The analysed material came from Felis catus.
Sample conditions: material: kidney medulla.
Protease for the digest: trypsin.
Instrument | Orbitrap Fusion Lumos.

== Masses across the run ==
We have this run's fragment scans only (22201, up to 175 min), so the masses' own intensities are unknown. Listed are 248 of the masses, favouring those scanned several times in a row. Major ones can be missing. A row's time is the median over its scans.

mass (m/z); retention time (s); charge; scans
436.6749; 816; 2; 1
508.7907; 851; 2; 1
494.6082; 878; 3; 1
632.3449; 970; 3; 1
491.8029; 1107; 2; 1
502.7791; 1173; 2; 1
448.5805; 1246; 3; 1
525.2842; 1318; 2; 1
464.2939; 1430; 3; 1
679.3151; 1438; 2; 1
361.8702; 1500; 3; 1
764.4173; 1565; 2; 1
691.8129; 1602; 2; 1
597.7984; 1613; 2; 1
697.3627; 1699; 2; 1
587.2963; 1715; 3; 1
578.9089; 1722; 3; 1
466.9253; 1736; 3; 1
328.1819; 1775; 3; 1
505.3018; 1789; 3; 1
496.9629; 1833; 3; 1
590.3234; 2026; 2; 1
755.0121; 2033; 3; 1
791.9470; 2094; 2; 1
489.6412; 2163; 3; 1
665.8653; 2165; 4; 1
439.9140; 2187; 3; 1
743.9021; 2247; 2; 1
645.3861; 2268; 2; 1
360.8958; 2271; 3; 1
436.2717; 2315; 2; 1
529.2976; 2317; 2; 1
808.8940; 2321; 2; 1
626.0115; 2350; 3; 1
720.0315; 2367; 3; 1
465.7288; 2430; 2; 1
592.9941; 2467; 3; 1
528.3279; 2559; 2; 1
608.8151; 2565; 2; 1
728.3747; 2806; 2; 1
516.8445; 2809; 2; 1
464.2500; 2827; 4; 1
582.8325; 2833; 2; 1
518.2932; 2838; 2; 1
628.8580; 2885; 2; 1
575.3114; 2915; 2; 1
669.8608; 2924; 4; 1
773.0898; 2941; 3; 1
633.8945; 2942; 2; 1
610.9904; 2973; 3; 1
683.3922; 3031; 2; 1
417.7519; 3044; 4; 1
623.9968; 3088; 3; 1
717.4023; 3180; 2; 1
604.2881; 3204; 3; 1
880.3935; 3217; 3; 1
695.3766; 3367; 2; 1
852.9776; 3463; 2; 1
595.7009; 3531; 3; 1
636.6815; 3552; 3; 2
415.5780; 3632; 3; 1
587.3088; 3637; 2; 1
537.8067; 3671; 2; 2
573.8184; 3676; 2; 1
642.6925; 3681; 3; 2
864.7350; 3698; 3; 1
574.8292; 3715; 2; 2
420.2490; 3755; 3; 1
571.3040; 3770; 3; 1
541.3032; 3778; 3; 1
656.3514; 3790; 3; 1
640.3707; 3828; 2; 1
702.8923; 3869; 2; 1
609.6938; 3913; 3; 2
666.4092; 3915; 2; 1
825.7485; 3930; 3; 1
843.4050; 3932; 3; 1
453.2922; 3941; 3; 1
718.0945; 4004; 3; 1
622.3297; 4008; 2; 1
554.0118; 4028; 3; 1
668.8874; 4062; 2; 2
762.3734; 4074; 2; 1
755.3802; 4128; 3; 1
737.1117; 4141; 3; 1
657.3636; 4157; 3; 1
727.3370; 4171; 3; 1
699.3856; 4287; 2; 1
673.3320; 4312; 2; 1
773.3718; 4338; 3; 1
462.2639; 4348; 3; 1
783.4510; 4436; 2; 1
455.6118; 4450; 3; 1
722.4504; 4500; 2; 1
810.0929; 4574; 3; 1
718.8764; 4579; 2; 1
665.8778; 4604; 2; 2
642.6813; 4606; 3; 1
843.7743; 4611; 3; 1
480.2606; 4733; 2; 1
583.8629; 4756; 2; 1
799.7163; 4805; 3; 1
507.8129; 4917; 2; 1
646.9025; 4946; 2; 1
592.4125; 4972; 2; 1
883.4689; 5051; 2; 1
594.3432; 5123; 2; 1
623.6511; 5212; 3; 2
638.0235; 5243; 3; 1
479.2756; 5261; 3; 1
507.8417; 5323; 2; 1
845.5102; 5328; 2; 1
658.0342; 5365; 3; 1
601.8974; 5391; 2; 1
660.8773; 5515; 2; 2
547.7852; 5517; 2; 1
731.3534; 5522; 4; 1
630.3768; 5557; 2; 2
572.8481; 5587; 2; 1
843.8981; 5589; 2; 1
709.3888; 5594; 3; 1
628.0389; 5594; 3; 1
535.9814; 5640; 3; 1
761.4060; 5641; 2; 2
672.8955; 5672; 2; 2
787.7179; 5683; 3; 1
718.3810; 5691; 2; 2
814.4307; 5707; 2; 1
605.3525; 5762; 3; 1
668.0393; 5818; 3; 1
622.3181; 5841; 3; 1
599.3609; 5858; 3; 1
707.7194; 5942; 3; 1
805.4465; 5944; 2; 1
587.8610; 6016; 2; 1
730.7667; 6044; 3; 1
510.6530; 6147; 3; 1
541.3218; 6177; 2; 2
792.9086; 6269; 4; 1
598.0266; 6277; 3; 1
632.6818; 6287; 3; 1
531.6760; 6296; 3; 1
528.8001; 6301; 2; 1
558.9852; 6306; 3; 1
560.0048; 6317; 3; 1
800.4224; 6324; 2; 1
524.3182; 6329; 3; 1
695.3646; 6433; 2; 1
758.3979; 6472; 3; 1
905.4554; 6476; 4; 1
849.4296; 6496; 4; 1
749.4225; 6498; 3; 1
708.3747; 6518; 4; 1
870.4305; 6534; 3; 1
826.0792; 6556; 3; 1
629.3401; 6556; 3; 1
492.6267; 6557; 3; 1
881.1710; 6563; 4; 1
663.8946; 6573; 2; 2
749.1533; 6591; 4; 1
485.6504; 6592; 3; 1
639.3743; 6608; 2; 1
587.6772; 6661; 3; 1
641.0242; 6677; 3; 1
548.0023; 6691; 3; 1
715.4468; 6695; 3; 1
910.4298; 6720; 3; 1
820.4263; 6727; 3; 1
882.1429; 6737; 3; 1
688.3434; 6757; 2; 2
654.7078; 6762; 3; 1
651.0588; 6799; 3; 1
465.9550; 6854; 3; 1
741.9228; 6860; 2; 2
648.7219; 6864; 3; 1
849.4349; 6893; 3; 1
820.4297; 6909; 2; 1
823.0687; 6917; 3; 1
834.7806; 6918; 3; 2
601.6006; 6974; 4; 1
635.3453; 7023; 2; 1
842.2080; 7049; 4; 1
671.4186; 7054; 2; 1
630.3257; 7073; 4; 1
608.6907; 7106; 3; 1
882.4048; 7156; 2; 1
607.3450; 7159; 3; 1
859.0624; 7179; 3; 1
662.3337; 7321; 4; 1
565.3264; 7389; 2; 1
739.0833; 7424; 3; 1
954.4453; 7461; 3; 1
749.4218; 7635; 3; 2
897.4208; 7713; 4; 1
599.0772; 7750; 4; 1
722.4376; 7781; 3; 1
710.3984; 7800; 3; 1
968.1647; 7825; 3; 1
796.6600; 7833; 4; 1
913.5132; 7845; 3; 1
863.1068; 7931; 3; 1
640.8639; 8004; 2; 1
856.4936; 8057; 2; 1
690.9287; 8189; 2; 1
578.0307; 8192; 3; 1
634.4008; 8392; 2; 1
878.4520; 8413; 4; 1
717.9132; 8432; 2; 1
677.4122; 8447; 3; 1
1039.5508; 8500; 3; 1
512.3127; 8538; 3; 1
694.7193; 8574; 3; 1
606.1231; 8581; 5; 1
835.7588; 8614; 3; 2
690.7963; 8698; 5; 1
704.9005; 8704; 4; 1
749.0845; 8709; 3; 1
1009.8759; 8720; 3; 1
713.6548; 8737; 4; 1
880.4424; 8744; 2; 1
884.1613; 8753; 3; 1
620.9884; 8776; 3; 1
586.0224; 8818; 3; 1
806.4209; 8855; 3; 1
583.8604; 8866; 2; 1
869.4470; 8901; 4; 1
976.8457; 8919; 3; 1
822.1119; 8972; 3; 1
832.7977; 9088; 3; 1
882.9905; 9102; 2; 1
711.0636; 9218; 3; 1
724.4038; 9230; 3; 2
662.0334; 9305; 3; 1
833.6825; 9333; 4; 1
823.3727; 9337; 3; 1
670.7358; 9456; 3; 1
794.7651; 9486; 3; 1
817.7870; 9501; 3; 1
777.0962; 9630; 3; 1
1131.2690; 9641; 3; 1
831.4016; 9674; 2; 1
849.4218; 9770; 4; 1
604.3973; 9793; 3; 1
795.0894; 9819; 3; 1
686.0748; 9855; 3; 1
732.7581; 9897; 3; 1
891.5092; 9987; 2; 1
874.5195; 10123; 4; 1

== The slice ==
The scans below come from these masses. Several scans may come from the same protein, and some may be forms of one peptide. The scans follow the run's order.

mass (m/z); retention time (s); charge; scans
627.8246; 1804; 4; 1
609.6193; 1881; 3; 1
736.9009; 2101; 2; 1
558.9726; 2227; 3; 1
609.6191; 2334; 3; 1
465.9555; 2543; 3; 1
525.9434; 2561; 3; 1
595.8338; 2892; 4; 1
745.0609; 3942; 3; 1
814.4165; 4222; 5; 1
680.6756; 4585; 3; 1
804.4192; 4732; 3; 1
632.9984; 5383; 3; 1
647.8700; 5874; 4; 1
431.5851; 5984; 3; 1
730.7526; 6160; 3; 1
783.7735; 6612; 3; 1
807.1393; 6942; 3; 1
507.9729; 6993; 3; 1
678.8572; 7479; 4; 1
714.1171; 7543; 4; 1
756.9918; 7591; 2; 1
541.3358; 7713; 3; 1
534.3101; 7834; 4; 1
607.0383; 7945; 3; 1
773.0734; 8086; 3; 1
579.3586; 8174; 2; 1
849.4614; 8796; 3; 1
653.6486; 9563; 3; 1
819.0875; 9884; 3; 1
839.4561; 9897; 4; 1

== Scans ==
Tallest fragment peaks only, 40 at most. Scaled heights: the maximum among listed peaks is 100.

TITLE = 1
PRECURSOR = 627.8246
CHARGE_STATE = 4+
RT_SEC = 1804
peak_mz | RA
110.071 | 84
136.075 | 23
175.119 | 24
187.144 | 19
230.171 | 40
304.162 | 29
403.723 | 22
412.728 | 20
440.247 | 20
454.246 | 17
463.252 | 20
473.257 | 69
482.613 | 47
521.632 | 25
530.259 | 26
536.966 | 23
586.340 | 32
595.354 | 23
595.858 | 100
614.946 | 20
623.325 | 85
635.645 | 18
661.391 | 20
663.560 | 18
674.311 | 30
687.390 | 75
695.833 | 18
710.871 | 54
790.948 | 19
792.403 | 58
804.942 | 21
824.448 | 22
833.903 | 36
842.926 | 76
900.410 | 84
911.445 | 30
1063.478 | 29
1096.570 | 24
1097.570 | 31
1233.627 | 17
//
Best candidate: (tmt)-QDITHTYK(tmt)YPEGSPEER (0.99)
Peak assignments:
623.325 → precursor-H2O(4+)
110.071 → H immonium
900.410 → y8
842.926 → y12(2+)
687.390 → b4
473.257 → b2
792.403 → y11(2+)
710.871 → y10(2+)
482.613 → b8(3+)
230.171 → intact tag
586.340 → b3
674.311 → y6
911.445 → y13(2+)
304.162 → y2
1063.478 → y9
530.259 → y4
175.119 → y1
536.966 → b9(3+)
136.075 → Y immonium
403.723 → b5-H2O(2+)
824.448 → b5
804.942 → b9(2+)
412.728 → b5(2+)
463.252 → b6(2+)
454.246 → b6-H2O(2+)

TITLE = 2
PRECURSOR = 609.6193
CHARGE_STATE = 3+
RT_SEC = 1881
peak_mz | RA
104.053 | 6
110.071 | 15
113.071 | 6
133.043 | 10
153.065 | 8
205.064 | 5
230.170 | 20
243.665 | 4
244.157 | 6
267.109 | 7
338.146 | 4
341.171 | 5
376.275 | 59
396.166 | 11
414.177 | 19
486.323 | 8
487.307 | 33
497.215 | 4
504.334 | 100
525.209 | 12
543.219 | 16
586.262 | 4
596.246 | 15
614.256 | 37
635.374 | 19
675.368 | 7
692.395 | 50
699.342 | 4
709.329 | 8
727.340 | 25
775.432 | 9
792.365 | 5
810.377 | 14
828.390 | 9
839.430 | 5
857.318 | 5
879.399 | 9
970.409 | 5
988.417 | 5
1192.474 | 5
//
Best candidate: EFHEAITC(cam)M(ox)GMQK(tmt) (0.99)
Peak assignments:
504.334 → y2
376.275 → y1
692.395 → y4
614.256 → b5
487.307 → y2-NH3
727.340 → b6
230.170 → intact tag
635.374 → y3
414.177 → b3
543.219 → b4
596.246 → b5-H2O
110.071 → H immonium
810.377 → b7-H2O
525.209 → b4-H2O
396.166 → b3-H2O
133.043 → C(cam) immonium
828.390 → b7
775.432 → y5-CH4SO
486.323 → y2-H2O
709.329 → b6-H2O
675.368 → y4-NH3
267.109 → HE internal
104.053 → M immonium
244.157 → y2-NH3(2+)
1192.474 → b10
839.430 → y5
988.417 → b8
205.064 → M(ox)G internal
970.409 → b8-H2O
338.146 → HEA internal
699.342 → a6
586.262 → a5

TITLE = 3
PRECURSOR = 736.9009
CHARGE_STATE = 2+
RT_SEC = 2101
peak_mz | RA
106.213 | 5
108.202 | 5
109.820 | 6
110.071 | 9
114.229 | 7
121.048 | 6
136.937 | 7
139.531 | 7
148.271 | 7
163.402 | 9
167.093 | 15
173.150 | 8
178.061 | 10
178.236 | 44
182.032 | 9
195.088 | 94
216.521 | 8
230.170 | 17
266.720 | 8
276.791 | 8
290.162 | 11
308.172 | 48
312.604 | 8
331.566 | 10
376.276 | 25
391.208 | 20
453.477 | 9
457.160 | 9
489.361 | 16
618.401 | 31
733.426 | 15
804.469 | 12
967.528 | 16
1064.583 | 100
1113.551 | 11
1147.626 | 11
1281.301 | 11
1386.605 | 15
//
Best candidate: none found

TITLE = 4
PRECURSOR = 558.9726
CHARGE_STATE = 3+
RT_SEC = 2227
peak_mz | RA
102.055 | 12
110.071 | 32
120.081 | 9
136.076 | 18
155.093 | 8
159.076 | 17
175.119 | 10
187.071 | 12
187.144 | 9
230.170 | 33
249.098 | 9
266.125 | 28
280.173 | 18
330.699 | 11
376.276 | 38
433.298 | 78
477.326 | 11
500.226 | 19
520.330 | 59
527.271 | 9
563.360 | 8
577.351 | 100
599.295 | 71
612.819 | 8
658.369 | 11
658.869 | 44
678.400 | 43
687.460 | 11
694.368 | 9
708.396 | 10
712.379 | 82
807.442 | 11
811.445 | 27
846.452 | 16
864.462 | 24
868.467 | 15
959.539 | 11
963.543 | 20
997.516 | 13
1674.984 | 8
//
Best candidate: HQSFVLVGETGSGK(tmt) (0.99)
Peak assignments:
577.351 → y4
712.379 → b6
433.298 → y2
599.295 → b5
520.330 → y3
678.400 → y5
376.276 → y1
230.170 → intact tag
110.071 → H immonium
266.125 → b2
811.445 → b7
864.462 → y7
500.226 → b4
280.173 → y4-H2O(2+)
159.076 → TG internal
846.452 → y7-H2O
868.467 → b8
997.516 → b9
187.071 → GE internal
102.055 → E immonium
807.442 → y6
330.699 → y5-H2O(2+)
249.098 → b2-NH3
694.368 → b6-H2O
120.081 → F immonium

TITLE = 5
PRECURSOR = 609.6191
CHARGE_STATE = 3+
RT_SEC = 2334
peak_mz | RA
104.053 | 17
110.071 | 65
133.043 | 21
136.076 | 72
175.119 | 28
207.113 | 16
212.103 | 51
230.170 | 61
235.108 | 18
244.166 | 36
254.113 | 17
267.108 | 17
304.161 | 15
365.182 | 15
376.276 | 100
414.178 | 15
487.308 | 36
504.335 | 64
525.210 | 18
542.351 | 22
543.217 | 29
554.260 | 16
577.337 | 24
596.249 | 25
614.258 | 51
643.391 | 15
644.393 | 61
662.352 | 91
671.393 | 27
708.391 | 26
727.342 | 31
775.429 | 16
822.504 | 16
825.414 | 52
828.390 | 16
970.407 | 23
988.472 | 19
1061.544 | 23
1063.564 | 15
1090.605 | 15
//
Same precursor as scan 2, but 8 min later. A modification may sit on another residue here, which would move the fragments between the two sites. Shared peaks include scan 2's b3, b4, b5, b6, b7, y1 and y2.
Best candidate: EFHEAITC(cam)MGM(ox)QK(tmt) (0.98)
Peak assignments:
376.276 → y1
110.071 → H immonium
504.335 → y2
644.393 → y4-CH4SO
230.170 → intact tag
614.258 → b5
487.308 → y2-NH3
727.342 → b6
543.217 → b4
708.391 → y4
596.249 → b5-H2O
970.407 → b8-H2O
133.043 → C(cam) immonium
525.210 → b4-H2O
104.053 → M immonium
828.390 → b7
775.429 → y5-CH4SO
414.178 → b3

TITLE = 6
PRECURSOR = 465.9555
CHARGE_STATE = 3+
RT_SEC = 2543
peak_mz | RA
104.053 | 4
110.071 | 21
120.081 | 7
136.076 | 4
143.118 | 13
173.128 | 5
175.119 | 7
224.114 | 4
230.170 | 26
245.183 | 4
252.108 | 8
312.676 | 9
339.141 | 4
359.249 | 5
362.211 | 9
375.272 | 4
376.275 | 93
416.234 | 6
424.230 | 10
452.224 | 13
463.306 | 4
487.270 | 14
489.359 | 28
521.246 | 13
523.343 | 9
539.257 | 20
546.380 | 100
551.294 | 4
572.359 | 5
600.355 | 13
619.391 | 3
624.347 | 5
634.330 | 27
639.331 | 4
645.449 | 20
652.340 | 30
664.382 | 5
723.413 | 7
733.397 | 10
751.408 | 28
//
Best candidate: SINHSLVVGLK(tmt) (0.99)
Peak assignments:
546.380 → y3
376.275 → y1
652.340 → b6
489.359 → y2
751.408 → b7
634.330 → b6-H2O
230.170 → intact tag
110.071 → H immonium
645.449 → y4
539.257 → b5
521.246 → b5-H2O
452.224 → b4
733.397 → b7-H2O
424.230 → a4
252.108 → NH internal
723.413 → a7
173.128 → a2
359.249 → y1-NH3
624.347 → a6
339.141 → NHS internal
245.183 → y2(2+)
224.114 → NH-CO internal

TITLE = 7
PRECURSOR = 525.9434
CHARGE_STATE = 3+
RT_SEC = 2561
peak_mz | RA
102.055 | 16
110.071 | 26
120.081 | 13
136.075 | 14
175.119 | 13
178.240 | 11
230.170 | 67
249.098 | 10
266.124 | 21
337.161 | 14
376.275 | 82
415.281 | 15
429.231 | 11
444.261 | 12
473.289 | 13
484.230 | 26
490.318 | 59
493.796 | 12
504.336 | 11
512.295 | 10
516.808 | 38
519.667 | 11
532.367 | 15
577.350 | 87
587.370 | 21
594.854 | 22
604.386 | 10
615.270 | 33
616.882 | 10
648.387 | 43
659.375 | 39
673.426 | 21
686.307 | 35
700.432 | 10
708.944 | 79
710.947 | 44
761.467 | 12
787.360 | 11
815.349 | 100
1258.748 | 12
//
Best candidate: HQAFMAELASNK(tmt) (0.99)
Peak assignments:
815.349 → b7
577.350 → y3
376.275 → y1
230.170 → intact tag
490.318 → y2
648.387 → y4
686.307 → b6
615.270 → b5
484.230 → b4
110.071 → H immonium
266.124 → b2
102.055 → E immonium
337.161 → b3
120.081 → F immonium
473.289 → y2-NH3
761.467 → y5
787.360 → a7
249.098 → b2-NH3

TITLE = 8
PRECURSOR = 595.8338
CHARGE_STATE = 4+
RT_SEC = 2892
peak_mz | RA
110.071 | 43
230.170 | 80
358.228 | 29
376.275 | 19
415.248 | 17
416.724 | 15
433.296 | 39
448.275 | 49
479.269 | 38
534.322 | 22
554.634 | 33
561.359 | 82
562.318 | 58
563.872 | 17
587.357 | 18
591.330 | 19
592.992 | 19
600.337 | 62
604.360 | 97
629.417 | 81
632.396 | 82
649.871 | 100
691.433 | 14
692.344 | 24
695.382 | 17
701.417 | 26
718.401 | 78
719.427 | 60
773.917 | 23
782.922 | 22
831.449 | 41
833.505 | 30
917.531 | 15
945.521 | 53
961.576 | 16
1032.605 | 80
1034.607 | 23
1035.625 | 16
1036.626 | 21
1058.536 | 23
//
Best candidate: (tmt)-AFLASPEHVNRPIN(deam)GNGK(tmt) (0.50); (tmt)-AFLASPEHVN(deam)RPINGNGK(tmt) (0.35)
Peak assignments (best match):
649.871 → y10(2+)
604.360 → y4
632.396 → b4
561.359 → b3
230.170 → intact tag
718.401 → y11(2+)
600.337 → y9(2+)
719.427 → b5
945.521 → b7
448.275 → b2
110.071 → H immonium
831.449 → y13(2+)
433.296 → y2
479.269 → y11(3+)
554.634 → y13(3+)
701.417 → b5-H2O
773.917 → y12-H2O(2+)
782.922 → y12(2+)
591.330 → b9(2+)
592.992 → b14(3+)
376.275 → y1
917.531 → a7
691.433 → a5

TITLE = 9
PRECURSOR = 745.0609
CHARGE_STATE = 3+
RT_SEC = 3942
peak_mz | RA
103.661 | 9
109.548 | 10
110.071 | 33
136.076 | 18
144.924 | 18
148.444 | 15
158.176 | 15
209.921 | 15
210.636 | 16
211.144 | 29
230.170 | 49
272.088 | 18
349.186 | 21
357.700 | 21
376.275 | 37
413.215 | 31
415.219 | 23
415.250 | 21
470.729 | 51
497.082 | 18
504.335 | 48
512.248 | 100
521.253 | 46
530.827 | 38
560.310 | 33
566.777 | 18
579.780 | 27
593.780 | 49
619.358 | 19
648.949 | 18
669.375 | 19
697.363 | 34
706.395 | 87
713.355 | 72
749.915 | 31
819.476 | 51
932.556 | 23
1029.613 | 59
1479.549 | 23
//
Best candidate: (tmt)-GC(cam)LHQDTYPLISDQK(tmt) (0.99)
Peak assignments:
512.248 → b7-H2O(2+)
706.395 → y4
1029.613 → y7
819.476 → y5
470.729 → b6(2+)
593.780 → b8-H2O(2+)
230.170 → intact tag
504.335 → y2
521.253 → b7(2+)
376.275 → y1
697.363 → b4
110.071 → H immonium
560.310 → b3
413.215 → b5(2+)
211.144 → PL internal
932.556 → y6
349.186 → b4(2+)
619.358 → y3
669.375 → a4
136.076 → Y immonium

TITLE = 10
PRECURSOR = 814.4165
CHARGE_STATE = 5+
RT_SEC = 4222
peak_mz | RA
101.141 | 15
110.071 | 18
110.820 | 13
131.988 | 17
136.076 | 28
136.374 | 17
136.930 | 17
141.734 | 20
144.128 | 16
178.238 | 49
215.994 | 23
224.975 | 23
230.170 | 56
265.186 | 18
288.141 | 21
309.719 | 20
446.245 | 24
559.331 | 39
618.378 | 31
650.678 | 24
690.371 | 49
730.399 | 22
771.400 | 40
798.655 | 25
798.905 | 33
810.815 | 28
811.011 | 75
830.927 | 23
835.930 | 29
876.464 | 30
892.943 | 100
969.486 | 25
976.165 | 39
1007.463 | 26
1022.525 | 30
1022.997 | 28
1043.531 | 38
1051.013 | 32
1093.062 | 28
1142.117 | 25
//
Best candidate: (tmt)-SEIMYSDEK(tmt)QDVC(cam)GPLEK(tmt)EHQEENQK(tmt) selected as M+1 (0.90)
Peak assignments:
892.943 → b11(2+)
811.011 → precursor-NH3(5+) isotope
230.170 → intact tag
690.371 → b4
771.400 → b9(2+)
976.165 → b19(3+)
559.331 → b3
1051.013 → b14(2+)
618.378 → y3
876.464 → y5
810.815 → precursor-NH3(5+)
136.076 → Y immonium
446.245 → b2
730.399 → y4-NH3
110.071 → H immonium

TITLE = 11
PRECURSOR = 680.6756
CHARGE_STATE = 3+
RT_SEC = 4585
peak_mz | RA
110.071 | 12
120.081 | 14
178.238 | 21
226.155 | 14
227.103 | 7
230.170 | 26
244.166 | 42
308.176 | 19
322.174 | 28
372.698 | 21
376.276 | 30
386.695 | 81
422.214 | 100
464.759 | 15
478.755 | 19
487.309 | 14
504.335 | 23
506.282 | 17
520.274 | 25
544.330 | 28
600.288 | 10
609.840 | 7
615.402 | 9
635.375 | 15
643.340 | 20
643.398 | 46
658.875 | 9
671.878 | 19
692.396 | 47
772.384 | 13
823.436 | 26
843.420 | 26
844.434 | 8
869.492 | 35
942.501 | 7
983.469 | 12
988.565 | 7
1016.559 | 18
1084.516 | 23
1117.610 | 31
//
Against scan 2, the neutral mass is about 213.17 Da heavier. Recurring here: scan 2's y1, y2, y3 and y4.
Best candidate: (tmt)-EFHEAITC(cam)MGMQK(tmt) (0.99)
Peak assignments:
422.214 → b5(2+)
386.695 → b4(2+)
692.396 → y4
376.276 → y1
322.174 → b3(2+)
230.170 → intact tag
823.436 → y5
843.420 → b5
520.274 → b7-H2O(2+)
1084.516 → y7
504.335 → y2
643.340 → b3
478.755 → b6(2+)
506.282 → b2
635.375 → y3
120.081 → F immonium
487.309 → y2-NH3
772.384 → b4
983.469 → y6
110.071 → H immonium
600.288 → b8-H2O(2+)

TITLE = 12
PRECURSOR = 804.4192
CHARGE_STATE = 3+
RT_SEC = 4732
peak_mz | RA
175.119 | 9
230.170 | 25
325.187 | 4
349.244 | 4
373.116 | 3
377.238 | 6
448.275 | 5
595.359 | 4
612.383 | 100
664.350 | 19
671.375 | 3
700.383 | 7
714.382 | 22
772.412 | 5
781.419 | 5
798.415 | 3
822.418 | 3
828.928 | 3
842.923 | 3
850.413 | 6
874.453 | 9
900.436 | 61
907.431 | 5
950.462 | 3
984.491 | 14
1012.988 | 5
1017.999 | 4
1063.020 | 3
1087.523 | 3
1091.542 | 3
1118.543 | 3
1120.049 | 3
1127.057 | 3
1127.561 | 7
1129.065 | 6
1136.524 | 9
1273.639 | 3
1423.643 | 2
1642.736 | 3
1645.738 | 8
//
Best candidate: (tmt)-FATDGEGYK(tmt)PC(cam)DPQVIR (0.99)
Peak assignments:
612.383 → y5
900.436 → b12(2+)
230.170 → intact tag
714.382 → b9(2+)
664.350 → b4
984.491 → y8
175.119 → y1
874.453 → y13(2+)
377.238 → b1
850.413 → b6
907.431 → b7
1012.988 → b14(2+)
772.412 → y11-H2O(2+)
781.419 → y11(2+)
448.275 → b2
595.359 → y5-NH3
325.187 → PQV internal
349.244 → a1
1017.999 → y16(2+)
373.116 → PC(cam)D internal
842.923 → b11(2+)
798.415 → precursor-H2O(3+)
671.375 → y9(2+)
822.418 → a6

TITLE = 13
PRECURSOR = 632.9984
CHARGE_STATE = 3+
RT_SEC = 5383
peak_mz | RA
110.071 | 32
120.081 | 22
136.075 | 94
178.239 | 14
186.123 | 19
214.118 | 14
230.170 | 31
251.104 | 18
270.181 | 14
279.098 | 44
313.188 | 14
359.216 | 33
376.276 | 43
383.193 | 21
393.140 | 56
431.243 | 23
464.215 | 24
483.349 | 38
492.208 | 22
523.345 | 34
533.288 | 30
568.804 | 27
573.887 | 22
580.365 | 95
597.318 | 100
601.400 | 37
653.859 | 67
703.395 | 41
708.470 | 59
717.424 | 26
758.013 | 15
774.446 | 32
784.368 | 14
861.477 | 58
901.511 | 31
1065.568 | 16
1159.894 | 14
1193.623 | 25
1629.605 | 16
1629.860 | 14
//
Best candidate: YDNVVIGAGFSGHGFK(tmt) (0.99)
Peak assignments:
597.318 → y10(2+)
580.365 → y3
136.075 → Y immonium
653.859 → y11(2+)
861.477 → y6
393.140 → b3
279.098 → b2
376.276 → y1
703.395 → y12(2+)
523.345 → y2
359.216 → y4(2+)
110.071 → H immonium
774.446 → y5
230.170 → intact tag
533.288 → y8(2+)
568.804 → y9(2+)
717.424 → y4
1193.623 → y10
464.215 → a4
431.243 → y6(2+)
120.081 → F immonium
492.208 → b4
186.123 → NV-CO internal
251.104 → a2
1065.568 → y8
214.118 → NV internal
270.181 → VIG internal
313.188 → NVV internal

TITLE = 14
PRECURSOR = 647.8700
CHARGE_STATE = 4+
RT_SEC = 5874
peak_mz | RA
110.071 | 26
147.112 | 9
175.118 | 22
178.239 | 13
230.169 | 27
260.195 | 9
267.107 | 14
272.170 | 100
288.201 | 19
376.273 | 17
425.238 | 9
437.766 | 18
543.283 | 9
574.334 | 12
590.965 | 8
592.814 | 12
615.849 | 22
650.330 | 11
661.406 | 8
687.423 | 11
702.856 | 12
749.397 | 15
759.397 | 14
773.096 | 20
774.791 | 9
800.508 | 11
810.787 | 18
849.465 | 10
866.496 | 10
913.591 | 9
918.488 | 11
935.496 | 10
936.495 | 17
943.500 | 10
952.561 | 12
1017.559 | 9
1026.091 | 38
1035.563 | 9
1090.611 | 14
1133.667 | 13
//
Best candidate: HEFGK(tmt)EQVGYLLLTK(tmt)DPR (0.85)
Peak assignments:
272.170 → y2
230.169 → intact tag
110.071 → H immonium
175.118 → y1
773.096 → b16(3+)
759.397 → b11(2+)
267.107 → b2
702.856 → b10(2+)
574.334 → TK(tmt)D internal
592.814 → b8(2+)
687.423 → LTK(tmt)D internal
543.283 → b7(2+)
774.791 → y16(3+)

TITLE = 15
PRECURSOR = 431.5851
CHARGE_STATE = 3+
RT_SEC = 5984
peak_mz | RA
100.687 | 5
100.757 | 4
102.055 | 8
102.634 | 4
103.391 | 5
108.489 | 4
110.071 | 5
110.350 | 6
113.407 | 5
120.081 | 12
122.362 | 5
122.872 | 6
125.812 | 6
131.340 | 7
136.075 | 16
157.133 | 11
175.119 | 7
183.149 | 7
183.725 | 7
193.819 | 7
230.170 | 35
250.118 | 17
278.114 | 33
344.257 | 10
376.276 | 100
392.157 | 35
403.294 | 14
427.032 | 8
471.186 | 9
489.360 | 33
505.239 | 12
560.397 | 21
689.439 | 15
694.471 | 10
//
Best candidate: NYNLVEALK(tmt) (0.99)
Peak assignments:
376.276 → y1
230.170 → intact tag
392.157 → b3
489.360 → y2
278.114 → b2
560.397 → y3
250.118 → a2
136.075 → Y immonium
689.439 → y4
505.239 → b4
102.055 → E immonium

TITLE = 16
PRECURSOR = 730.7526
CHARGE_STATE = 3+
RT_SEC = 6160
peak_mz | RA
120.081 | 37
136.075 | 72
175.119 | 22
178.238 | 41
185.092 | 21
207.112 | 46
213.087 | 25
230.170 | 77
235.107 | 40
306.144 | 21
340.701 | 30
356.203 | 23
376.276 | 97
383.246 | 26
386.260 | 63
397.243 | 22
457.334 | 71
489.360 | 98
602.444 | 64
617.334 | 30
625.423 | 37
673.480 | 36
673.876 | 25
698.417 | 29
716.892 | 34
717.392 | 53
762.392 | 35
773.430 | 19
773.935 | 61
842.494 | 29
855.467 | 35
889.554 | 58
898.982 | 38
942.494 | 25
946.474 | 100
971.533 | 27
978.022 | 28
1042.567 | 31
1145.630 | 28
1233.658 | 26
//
Best candidate: VK(tmt)PAPDETSFSEALLK(tmt) (0.90)
Peak assignments:
489.360 → y2
376.276 → y1
230.170 → intact tag
457.334 → b2
602.444 → y3
889.554 → y6
898.982 → b15-H2O(2+)
120.081 → F immonium
625.423 → b4
673.480 → y4

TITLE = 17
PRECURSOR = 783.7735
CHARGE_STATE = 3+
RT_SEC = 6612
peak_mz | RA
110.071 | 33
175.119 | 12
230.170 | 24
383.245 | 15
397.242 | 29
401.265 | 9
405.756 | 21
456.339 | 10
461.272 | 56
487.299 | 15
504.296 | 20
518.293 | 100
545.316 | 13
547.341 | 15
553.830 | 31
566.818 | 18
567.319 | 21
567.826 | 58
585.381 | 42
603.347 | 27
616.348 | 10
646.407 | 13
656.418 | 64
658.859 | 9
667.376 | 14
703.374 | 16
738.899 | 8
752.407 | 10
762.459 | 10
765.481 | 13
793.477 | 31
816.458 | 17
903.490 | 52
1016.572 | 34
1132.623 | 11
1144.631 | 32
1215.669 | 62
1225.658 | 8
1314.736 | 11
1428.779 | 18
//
Best candidate: (tmt)-ILEAHQNVAQLSLSEAQLR (0.99)
Peak assignments:
518.293 → b7(2+)
656.418 → b4
1215.669 → y11
567.826 → b8(2+)
461.272 → b6(2+)
903.490 → y8
585.381 → b3
1016.572 → y9
110.071 → H immonium
1144.631 → y10
793.477 → b5
397.242 → b5(2+)
603.347 → b9(2+)
230.170 → intact tag
1428.779 → y13
816.458 → y7
703.374 → y6
487.299 → y4
667.376 → b10(2+)
765.481 → a5
175.119 → y1
1314.736 → y12
456.339 → b2
658.859 → b10-NH3(2+)

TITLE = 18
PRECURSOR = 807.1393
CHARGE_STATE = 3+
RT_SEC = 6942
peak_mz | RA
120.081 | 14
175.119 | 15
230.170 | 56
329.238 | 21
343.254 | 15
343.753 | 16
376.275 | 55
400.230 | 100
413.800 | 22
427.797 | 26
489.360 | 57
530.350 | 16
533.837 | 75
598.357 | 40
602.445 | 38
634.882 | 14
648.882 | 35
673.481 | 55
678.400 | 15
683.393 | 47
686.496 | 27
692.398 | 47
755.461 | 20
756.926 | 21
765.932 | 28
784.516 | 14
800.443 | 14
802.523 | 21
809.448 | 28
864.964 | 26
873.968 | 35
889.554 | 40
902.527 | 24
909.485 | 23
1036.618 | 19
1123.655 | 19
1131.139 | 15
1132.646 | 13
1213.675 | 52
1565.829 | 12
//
Against scan 16, this peptide measures about 229.16 Da heavier. Recurring here: that scan's y1, y2, y3, y4 and y6. Moved by the same mass: scan 16's b2 to 686.496.
Best candidate: (tmt)-VK(tmt)PAPDETSFSEALLK(tmt) (0.99)
Peak assignments:
533.837 → b6(2+)
489.360 → y2
230.170 → intact tag
376.275 → y1
673.481 → y4
692.398 → b9(2+)
683.393 → b9-H2O(2+)
889.554 → y6
598.357 → b7(2+)
602.445 → y3
873.968 → b12(2+)
648.882 → b8(2+)
765.932 → b10(2+)
809.448 → b11(2+)
686.496 → b2
864.964 → b12-H2O(2+)
427.797 → b4(2+)
909.485 → b13(2+)
756.926 → b10-H2O(2+)
802.523 → y5
329.238 → b1
1123.655 → y8
1036.618 → y7
343.753 → b2(2+)
120.081 → F immonium
800.443 → b11-H2O(2+)
784.516 → y5-H2O
1565.829 → y12

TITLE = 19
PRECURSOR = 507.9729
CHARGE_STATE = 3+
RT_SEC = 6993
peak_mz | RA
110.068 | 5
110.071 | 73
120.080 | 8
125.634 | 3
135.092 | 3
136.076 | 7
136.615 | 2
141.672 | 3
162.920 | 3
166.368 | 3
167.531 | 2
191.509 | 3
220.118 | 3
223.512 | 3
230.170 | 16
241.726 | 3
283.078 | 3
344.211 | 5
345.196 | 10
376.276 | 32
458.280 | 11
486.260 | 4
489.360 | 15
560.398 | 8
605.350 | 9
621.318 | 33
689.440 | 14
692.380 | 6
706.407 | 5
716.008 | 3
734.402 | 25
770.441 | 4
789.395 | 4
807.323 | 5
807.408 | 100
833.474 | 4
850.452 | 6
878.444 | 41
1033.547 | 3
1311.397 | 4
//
Against scan 15, the neutral mass is about 229.16 Da heavier. The peaks in common include scan 15's y1, y2, y3 and y4. Shifted by that mass: scan 15's b3 to 621.318, b4 to 734.402.
Best candidate: (tmt)-NYNLVEALK(tmt) (0.99)
Peak assignments:
621.318 → b3
376.276 → y1
734.402 → b4
230.170 → intact tag
489.360 → y2
689.440 → y4
560.398 → y3
136.076 → Y immonium
706.407 → a4
344.211 → b1
833.474 → b5
1033.547 → b7

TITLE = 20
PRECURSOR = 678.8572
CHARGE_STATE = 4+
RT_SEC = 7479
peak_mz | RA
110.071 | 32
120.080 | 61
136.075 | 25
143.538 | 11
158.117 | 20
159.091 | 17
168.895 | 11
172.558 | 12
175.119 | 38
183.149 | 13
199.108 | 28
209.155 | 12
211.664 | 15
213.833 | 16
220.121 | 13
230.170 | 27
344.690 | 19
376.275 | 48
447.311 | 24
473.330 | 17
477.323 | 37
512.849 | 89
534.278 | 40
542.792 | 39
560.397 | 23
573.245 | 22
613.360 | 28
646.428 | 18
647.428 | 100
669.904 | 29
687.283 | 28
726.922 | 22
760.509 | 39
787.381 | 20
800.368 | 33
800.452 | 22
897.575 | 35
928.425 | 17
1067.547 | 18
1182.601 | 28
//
Best candidate: SNAHYNLQNAFNLAEQHLGLTK(tmt) (0.99)
Peak assignments:
647.428 → y4
120.080 → F immonium
376.275 → y1
760.509 → y5
477.323 → y2
897.575 → y6
800.368 → b7
110.071 → H immonium
669.904 → y10(2+)
613.360 → y9(2+)
687.283 → b6
230.170 → intact tag
136.075 → Y immonium
726.922 → y11(2+)
800.452 → y12(2+)
573.245 → b5
928.425 → b8

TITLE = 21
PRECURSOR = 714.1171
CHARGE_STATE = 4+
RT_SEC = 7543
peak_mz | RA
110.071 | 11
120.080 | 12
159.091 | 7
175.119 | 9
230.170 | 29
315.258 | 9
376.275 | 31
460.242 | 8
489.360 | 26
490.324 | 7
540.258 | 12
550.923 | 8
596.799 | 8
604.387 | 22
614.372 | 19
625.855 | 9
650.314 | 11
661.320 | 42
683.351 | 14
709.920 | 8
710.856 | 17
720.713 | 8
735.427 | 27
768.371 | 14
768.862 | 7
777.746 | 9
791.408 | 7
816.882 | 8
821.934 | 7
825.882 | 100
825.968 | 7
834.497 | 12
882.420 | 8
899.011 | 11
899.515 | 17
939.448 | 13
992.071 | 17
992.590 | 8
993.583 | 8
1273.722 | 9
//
Best candidate: (tmt)-AGGMHHVC(cam)IEVDDINAAVMDLK(tmt) (0.99)
Peak assignments:
825.882 → b13(2+)
661.320 → b10(2+)
376.275 → y1
230.170 → intact tag
735.427 → y4
489.360 → y2
604.387 → y3
710.856 → b11(2+)
683.351 → b5
768.371 → b12(2+)
939.448 → b15(2+)
834.497 → y5
540.258 → b8(2+)
650.314 → b16(3+)
110.071 → H immonium
882.420 → b14(2+)
550.923 → b13(3+)
816.882 → b13-H2O(2+)
596.799 → b9(2+)
460.242 → b7(2+)

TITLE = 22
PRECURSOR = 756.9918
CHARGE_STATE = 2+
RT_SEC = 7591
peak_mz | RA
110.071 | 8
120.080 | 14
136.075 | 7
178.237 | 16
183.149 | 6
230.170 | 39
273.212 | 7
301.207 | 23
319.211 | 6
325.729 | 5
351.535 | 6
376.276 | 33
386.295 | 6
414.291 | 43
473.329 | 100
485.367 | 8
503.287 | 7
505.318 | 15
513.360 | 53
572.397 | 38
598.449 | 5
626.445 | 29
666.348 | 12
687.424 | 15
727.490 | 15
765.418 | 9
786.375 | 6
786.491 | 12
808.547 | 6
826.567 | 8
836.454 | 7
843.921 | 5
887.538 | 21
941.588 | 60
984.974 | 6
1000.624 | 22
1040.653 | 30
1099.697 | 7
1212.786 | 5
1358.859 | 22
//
Best candidate: (tmt)-ALVITVDVPK(tmt) (0.99)
Peak assignments:
473.329 → y2
941.588 → b7
513.360 → b3
414.291 → b2
230.170 → intact tag
572.397 → y3
376.276 → y1
1040.653 → b8
626.445 → b4
301.207 → b1
1000.624 → y7
887.538 → y6
687.424 → y4
727.490 → b5
786.491 → y5
826.567 → b6
485.367 → a3
1099.697 → y8
273.212 → a1
386.295 → a2
808.547 → b6-H2O
1212.786 → y9
598.449 → a4

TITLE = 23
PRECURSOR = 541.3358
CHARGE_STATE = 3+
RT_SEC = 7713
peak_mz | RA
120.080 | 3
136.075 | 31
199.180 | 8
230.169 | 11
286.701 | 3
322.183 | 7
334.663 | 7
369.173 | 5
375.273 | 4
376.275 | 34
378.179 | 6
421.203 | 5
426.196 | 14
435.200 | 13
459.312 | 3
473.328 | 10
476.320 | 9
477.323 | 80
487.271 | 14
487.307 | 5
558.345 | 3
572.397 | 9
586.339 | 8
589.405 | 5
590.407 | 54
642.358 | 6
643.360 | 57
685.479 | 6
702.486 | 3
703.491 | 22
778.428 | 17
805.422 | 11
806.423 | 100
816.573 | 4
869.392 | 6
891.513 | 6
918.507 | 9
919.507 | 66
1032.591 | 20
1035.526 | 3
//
Best candidate: (tmt)-EQVGYLLLTK(tmt) (0.99)
Peak assignments:
806.423 → b5
477.323 → y2
919.507 → b6
643.360 → b4
590.407 → y3
376.275 → y1
136.075 → Y immonium
703.491 → y4
1032.591 → b7
778.428 → a5
487.271 → b2
230.169 → intact tag
572.397 → y3-H2O
586.339 → b3
685.479 → y4-H2O
891.513 → a6
816.573 → y5
558.345 → a3
459.312 → y2-H2O
286.701 → y3-H2O(2+)

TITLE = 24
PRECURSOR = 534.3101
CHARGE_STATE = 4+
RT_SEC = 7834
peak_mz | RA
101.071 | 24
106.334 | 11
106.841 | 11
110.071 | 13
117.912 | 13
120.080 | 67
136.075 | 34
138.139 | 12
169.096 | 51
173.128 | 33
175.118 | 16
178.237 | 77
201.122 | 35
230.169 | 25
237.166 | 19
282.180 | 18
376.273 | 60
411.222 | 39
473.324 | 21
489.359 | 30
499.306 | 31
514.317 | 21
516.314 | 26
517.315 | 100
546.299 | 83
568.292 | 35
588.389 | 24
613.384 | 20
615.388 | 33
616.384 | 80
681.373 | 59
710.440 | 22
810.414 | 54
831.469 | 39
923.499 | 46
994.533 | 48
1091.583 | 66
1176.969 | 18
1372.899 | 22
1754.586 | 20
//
Best candidate: (tmt)-ISSVQSIVPALEIANAHR (0.99)
Peak assignments:
517.315 → b3
546.299 → y10(2+)
616.384 → b4
1091.583 → y10
681.373 → y6
810.414 → y7
169.096 → PA internal
994.533 → y9
923.499 → y8
411.222 → PALE internal
831.469 → b6
568.292 → y5
201.122 → SI internal
173.128 → SI-CO internal
499.306 → b3-H2O
230.169 → intact tag
588.389 → a4
101.071 → Q immonium
282.180 → PAL internal
175.118 → y1
110.071 → H immonium

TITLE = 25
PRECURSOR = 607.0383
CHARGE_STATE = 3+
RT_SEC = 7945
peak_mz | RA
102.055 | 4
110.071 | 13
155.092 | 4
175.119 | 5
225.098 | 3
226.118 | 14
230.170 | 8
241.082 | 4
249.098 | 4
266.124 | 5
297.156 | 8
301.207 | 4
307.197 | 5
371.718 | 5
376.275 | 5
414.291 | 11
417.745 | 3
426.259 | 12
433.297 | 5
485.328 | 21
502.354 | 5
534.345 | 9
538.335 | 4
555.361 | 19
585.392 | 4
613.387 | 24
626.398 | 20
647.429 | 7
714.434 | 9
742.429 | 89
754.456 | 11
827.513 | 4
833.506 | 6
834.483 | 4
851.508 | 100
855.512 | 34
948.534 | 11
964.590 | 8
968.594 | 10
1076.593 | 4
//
Best candidate: (tmt)-ALAQEILPQAPIAVR (0.99)
Peak assignments:
851.508 → y8
742.429 → b5
855.512 → b6
613.387 → b4
485.328 → b3
626.398 → y6
555.361 → y5
226.118 → PQ internal
426.259 → y8(2+)
754.456 → y7
414.291 → b2
968.594 → b7
714.434 → a5
964.590 → y9
297.156 → PQA internal
230.170 → intact tag
175.119 → y1
102.055 → E immonium
301.207 → b1
827.513 → a6
585.392 → a4
834.483 → y8-NH3
538.335 → y5-NH3
417.745 → y8-NH3(2+)

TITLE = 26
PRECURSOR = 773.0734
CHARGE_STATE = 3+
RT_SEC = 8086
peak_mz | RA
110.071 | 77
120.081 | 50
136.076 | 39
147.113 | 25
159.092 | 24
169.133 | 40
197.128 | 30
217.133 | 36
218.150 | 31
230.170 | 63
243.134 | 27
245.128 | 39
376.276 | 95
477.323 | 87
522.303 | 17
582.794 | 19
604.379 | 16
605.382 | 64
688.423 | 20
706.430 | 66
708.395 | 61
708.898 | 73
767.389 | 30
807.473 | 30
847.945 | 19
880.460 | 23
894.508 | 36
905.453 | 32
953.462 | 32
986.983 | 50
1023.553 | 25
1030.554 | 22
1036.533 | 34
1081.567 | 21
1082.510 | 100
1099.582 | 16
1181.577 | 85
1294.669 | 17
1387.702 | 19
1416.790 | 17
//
Best candidate: LTGLHNMWEVLESTTQTK(tmt) (0.99)
Peak assignments:
1082.510 → b9
376.276 → y1
477.323 → y2
1181.577 → b10
110.071 → H immonium
706.430 → y4
605.382 → y3
230.170 → intact tag
894.508 → y6
953.462 → b8
807.473 → y5
197.128 → b2-H2O
767.389 → b7
243.134 → LE internal
1023.553 → y7
159.092 → W immonium
688.423 → y4-H2O
522.303 → b5
1294.669 → b11

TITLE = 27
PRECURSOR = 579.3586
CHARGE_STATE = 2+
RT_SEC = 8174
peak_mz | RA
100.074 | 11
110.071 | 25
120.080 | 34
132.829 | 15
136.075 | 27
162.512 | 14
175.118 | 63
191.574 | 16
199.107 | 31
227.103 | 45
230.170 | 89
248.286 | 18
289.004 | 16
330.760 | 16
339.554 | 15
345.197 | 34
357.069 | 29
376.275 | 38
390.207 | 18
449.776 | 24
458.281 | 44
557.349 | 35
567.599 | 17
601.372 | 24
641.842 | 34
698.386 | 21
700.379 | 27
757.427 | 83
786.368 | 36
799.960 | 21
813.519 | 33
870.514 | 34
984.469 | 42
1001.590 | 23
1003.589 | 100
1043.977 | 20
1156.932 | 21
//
Best candidate: (tmt)-DLVIEALR (0.95)
Peak assignments:
230.170 → intact tag
175.118 → y1
458.281 → b2
557.349 → b3
870.514 → b6
345.197 → b1
813.519 → y7
601.372 → y5

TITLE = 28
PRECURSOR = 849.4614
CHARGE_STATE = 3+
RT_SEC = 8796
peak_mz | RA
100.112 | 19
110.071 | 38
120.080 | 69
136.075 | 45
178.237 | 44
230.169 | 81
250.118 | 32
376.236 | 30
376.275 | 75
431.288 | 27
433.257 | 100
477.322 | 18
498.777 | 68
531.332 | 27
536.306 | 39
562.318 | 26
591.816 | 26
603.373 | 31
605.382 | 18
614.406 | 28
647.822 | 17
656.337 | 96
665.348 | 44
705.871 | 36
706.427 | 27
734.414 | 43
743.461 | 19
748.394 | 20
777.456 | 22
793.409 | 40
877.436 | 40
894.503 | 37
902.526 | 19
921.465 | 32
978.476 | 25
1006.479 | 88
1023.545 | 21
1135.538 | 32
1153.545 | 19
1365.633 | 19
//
Compared with scan 26, this peptide measures about 229.16 Da heavier. Recurring here: scan 26's y1, y2, y3, y4, y6 and y7.
Best candidate: (tmt)-LTGLHNMWEVLESTTQTK(tmt) (0.99)
Peak assignments:
433.257 → b6(2+)
656.337 → b9(2+)
230.169 → intact tag
376.275 → y1
498.777 → b7(2+)
110.071 → H immonium
894.503 → y6
705.871 → b10(2+)
376.236 → b5(2+)
614.406 → b4
706.427 → y4
591.816 → b8(2+)
1023.545 → y7
605.382 → y3
477.322 → y2
647.822 → b9-NH3(2+)

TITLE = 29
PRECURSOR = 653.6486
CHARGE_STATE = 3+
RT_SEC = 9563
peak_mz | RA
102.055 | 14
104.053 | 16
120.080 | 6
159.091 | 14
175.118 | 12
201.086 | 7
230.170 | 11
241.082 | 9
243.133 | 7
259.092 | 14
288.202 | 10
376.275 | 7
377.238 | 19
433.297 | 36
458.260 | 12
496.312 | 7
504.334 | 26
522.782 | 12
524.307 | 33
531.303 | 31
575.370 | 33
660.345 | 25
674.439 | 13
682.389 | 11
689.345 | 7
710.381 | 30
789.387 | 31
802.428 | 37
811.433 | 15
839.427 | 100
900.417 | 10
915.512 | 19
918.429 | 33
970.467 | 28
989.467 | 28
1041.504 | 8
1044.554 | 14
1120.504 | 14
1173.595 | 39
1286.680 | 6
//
Best candidate: (tmt)-FFWEMAEEEGWIR (0.99)
Peak assignments:
839.427 → b4
524.307 → b2
918.429 → y7
789.387 → y6
531.303 → y4
710.381 → b3
970.467 → b5
989.467 → y8
660.345 → y5
377.238 → b1
104.053 → M immonium
811.433 → a4
259.092 → EE internal
1120.504 → y9
102.055 → E immonium
159.091 → W immonium
175.118 → y1
682.389 → a3
230.170 → intact tag
288.202 → y2
900.417 → y7-H2O
241.082 → EE-H2O internal
1041.504 → b6
496.312 → a2
201.086 → AE internal
120.080 → F immonium
Probable co-eluting peptide: (tmt)-EWGSLLEELVAAGK(tmt), charge 3, m/z 654.04; its peaks: y1 376.275, y2 433.297, y3 504.334, y4 575.370, y5 674.439, b4 689.345, b5 802.428, b6 915.512, b7 1044.554, b8 1173.595, b9 1286.680

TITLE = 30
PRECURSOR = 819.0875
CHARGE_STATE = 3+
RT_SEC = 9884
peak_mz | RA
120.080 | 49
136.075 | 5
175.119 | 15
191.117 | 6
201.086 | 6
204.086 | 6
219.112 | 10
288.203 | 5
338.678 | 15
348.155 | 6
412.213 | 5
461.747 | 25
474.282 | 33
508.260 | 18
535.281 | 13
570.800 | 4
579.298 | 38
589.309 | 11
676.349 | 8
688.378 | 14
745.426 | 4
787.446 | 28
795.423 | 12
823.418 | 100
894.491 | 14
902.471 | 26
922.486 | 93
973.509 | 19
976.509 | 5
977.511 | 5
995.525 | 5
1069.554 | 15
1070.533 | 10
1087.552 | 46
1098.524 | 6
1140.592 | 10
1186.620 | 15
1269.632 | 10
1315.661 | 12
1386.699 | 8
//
Best candidate: (tmt)-YDAPFVFAEVNADVVDWIR (0.99)
Peak assignments:
823.418 → b5
922.486 → b6
120.080 → F immonium
1087.552 → y9
579.298 → b3
474.282 → y3
787.446 → y6
902.471 → y7
973.509 → y8
508.260 → b2
175.119 → y1
1069.554 → b7
1186.620 → y10
894.491 → a6
688.378 → y5
1315.661 → y11
795.423 → a5
589.309 → y4
219.112 → FA internal
1070.533 → y9-NH3
1140.592 → b8
1269.632 → b9
676.349 → b4
1386.699 → y12
348.155 → FAE internal
191.117 → FA-CO internal
201.086 → AE internal
136.075 → Y immonium
288.203 → y2

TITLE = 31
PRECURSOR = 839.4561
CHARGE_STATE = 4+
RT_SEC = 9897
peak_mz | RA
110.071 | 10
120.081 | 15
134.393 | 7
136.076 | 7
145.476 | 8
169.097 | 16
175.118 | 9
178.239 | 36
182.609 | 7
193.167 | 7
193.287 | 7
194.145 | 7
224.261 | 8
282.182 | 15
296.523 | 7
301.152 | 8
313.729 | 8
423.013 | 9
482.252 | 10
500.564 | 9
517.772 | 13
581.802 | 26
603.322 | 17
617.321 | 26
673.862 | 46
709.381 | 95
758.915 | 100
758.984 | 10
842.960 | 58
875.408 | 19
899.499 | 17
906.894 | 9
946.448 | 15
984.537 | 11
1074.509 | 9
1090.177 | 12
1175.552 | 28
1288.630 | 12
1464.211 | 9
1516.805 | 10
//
Best candidate: RDELLAQHAAGALAVPALVAVLTQAIEEAEER (0.99)
Peak assignments:
758.915 → b15(2+)
709.381 → b14(2+)
842.960 → b17(2+)
673.862 → b13(2+)
1175.552 → y10
581.802 → b11(2+)
617.321 → b12(2+)
875.408 → y7
899.499 → b18(2+)
169.097 → PA internal
946.448 → y8
282.182 → PAL internal
517.772 → b9(2+)
1288.630 → y11
482.252 → b8(2+)
110.071 → H immonium
175.118 → y1
1074.509 → y9
301.152 → TQA internal

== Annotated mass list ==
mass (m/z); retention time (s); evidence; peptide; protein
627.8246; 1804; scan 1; (tmt)-QDITHTYK(tmt)YPEGSPEER; TGM2
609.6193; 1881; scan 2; EFHEAITC(cam)M(ox)GMQK(tmt); ORM1
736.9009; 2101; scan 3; unlabelled; -
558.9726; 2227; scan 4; HQSFVLVGETGSGK(tmt); DHX15
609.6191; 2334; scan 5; EFHEAITC(cam)MGM(ox)QK(tmt); ORM1
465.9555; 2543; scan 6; SINHSLVVGLK(tmt); TGM2
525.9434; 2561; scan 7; HQAFMAELASNK(tmt); SPTBN1
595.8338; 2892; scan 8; (tmt)-AFLASPEHVNRPIN(deam)GNGK(tmt) (site uncertain); GSTP1
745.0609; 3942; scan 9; (tmt)-GC(cam)LHQDTYPLISDQK(tmt); EPPK1
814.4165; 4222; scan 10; (tmt)-SEIMYSDEK(tmt)QDVC(cam)GPLEK(tmt)EHQEENQK(tmt) selected as M+1; ORM1
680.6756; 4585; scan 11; (tmt)-EFHEAITC(cam)MGMQK(tmt); ORM1
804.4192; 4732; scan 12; (tmt)-FATDGEGYK(tmt)PC(cam)DPQVIR; SPTBN1
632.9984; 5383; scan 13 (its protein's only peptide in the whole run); YDNVVIGAGFSGHGFK(tmt); PIPOX (rests on one peptide)
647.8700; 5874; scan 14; HEFGK(tmt)EQVGYLLLTK(tmt)DPR; ORM1
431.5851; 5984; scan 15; NYNLVEALK(tmt); SERPIND1
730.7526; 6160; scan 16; VK(tmt)PAPDETSFSEALLK(tmt); ILF2
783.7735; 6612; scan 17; (tmt)-ILEAHQNVAQLSLSEAQLR; FERMT3
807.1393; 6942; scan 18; (tmt)-VK(tmt)PAPDETSFSEALLK(tmt); ILF2
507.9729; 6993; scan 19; (tmt)-NYNLVEALK(tmt); SERPIND1
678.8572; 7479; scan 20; SNAHYNLQNAFNLAEQHLGLTK(tmt); SPTBN1
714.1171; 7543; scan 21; (tmt)-AGGMHHVC(cam)IEVDDINAAVMDLK(tmt); MCEE
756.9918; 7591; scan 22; (tmt)-ALVITVDVPK(tmt); HAO2
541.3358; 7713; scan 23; (tmt)-EQVGYLLLTK(tmt); ORM1
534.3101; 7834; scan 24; (tmt)-ISSVQSIVPALEIANAHR; 60 kDa heat shock protein, mitochondrial (A0ABI7YC12)
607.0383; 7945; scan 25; (tmt)-ALAQEILPQAPIAVR; ECHDC2
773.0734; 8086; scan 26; LTGLHNMWEVLESTTQTK(tmt); SPTBN1
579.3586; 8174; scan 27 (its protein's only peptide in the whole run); (tmt)-DLVIEALR; CTTNBP2 (rests on one peptide)
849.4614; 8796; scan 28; (tmt)-LTGLHNMWEVLESTTQTK(tmt); SPTBN1
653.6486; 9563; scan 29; (tmt)-FFWEMAEEEGWIR; SPTBN1
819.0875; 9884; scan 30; (tmt)-YDAPFVFAEVNADVVDWIR; TGM2
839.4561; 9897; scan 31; RDELLAQHAAGALAVPALVAVLTQAIEEAEER; EPPK1

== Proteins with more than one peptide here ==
- Scans 1, 6 and 30: 3 peptides of Protein-glutamine gamma-glutamyltransferase 2 (TGM2, A0ABI7XZM1). These scans cover residues 491-509, 518-528 and 540-556 of its 790 residues.
- Scans 2, 5, 10, 11, 14 and 23: 4 peptides of Alpha-1-acid glycoprotein (ORM1, A0ABI7WZE4). These scans cover residues 109-126 and 158-196 of its 201 residues.
- Scans 7, 12, 20, 26, 28 and 29: 5 peptides of Spectrin beta chain (SPTBN1, A0ABI7VRP5). These scans cover residues 215-236, 581-597, 630-642, 1303-1314 and 1342-1359 of its 2351 residues.
- Scans 9 and 31: 2 peptides of Epiplakin 1 (EPPK1, A0ABI7VST6). These scans cover residues 2038-2052 and 2660-2691 of its 5019 residues.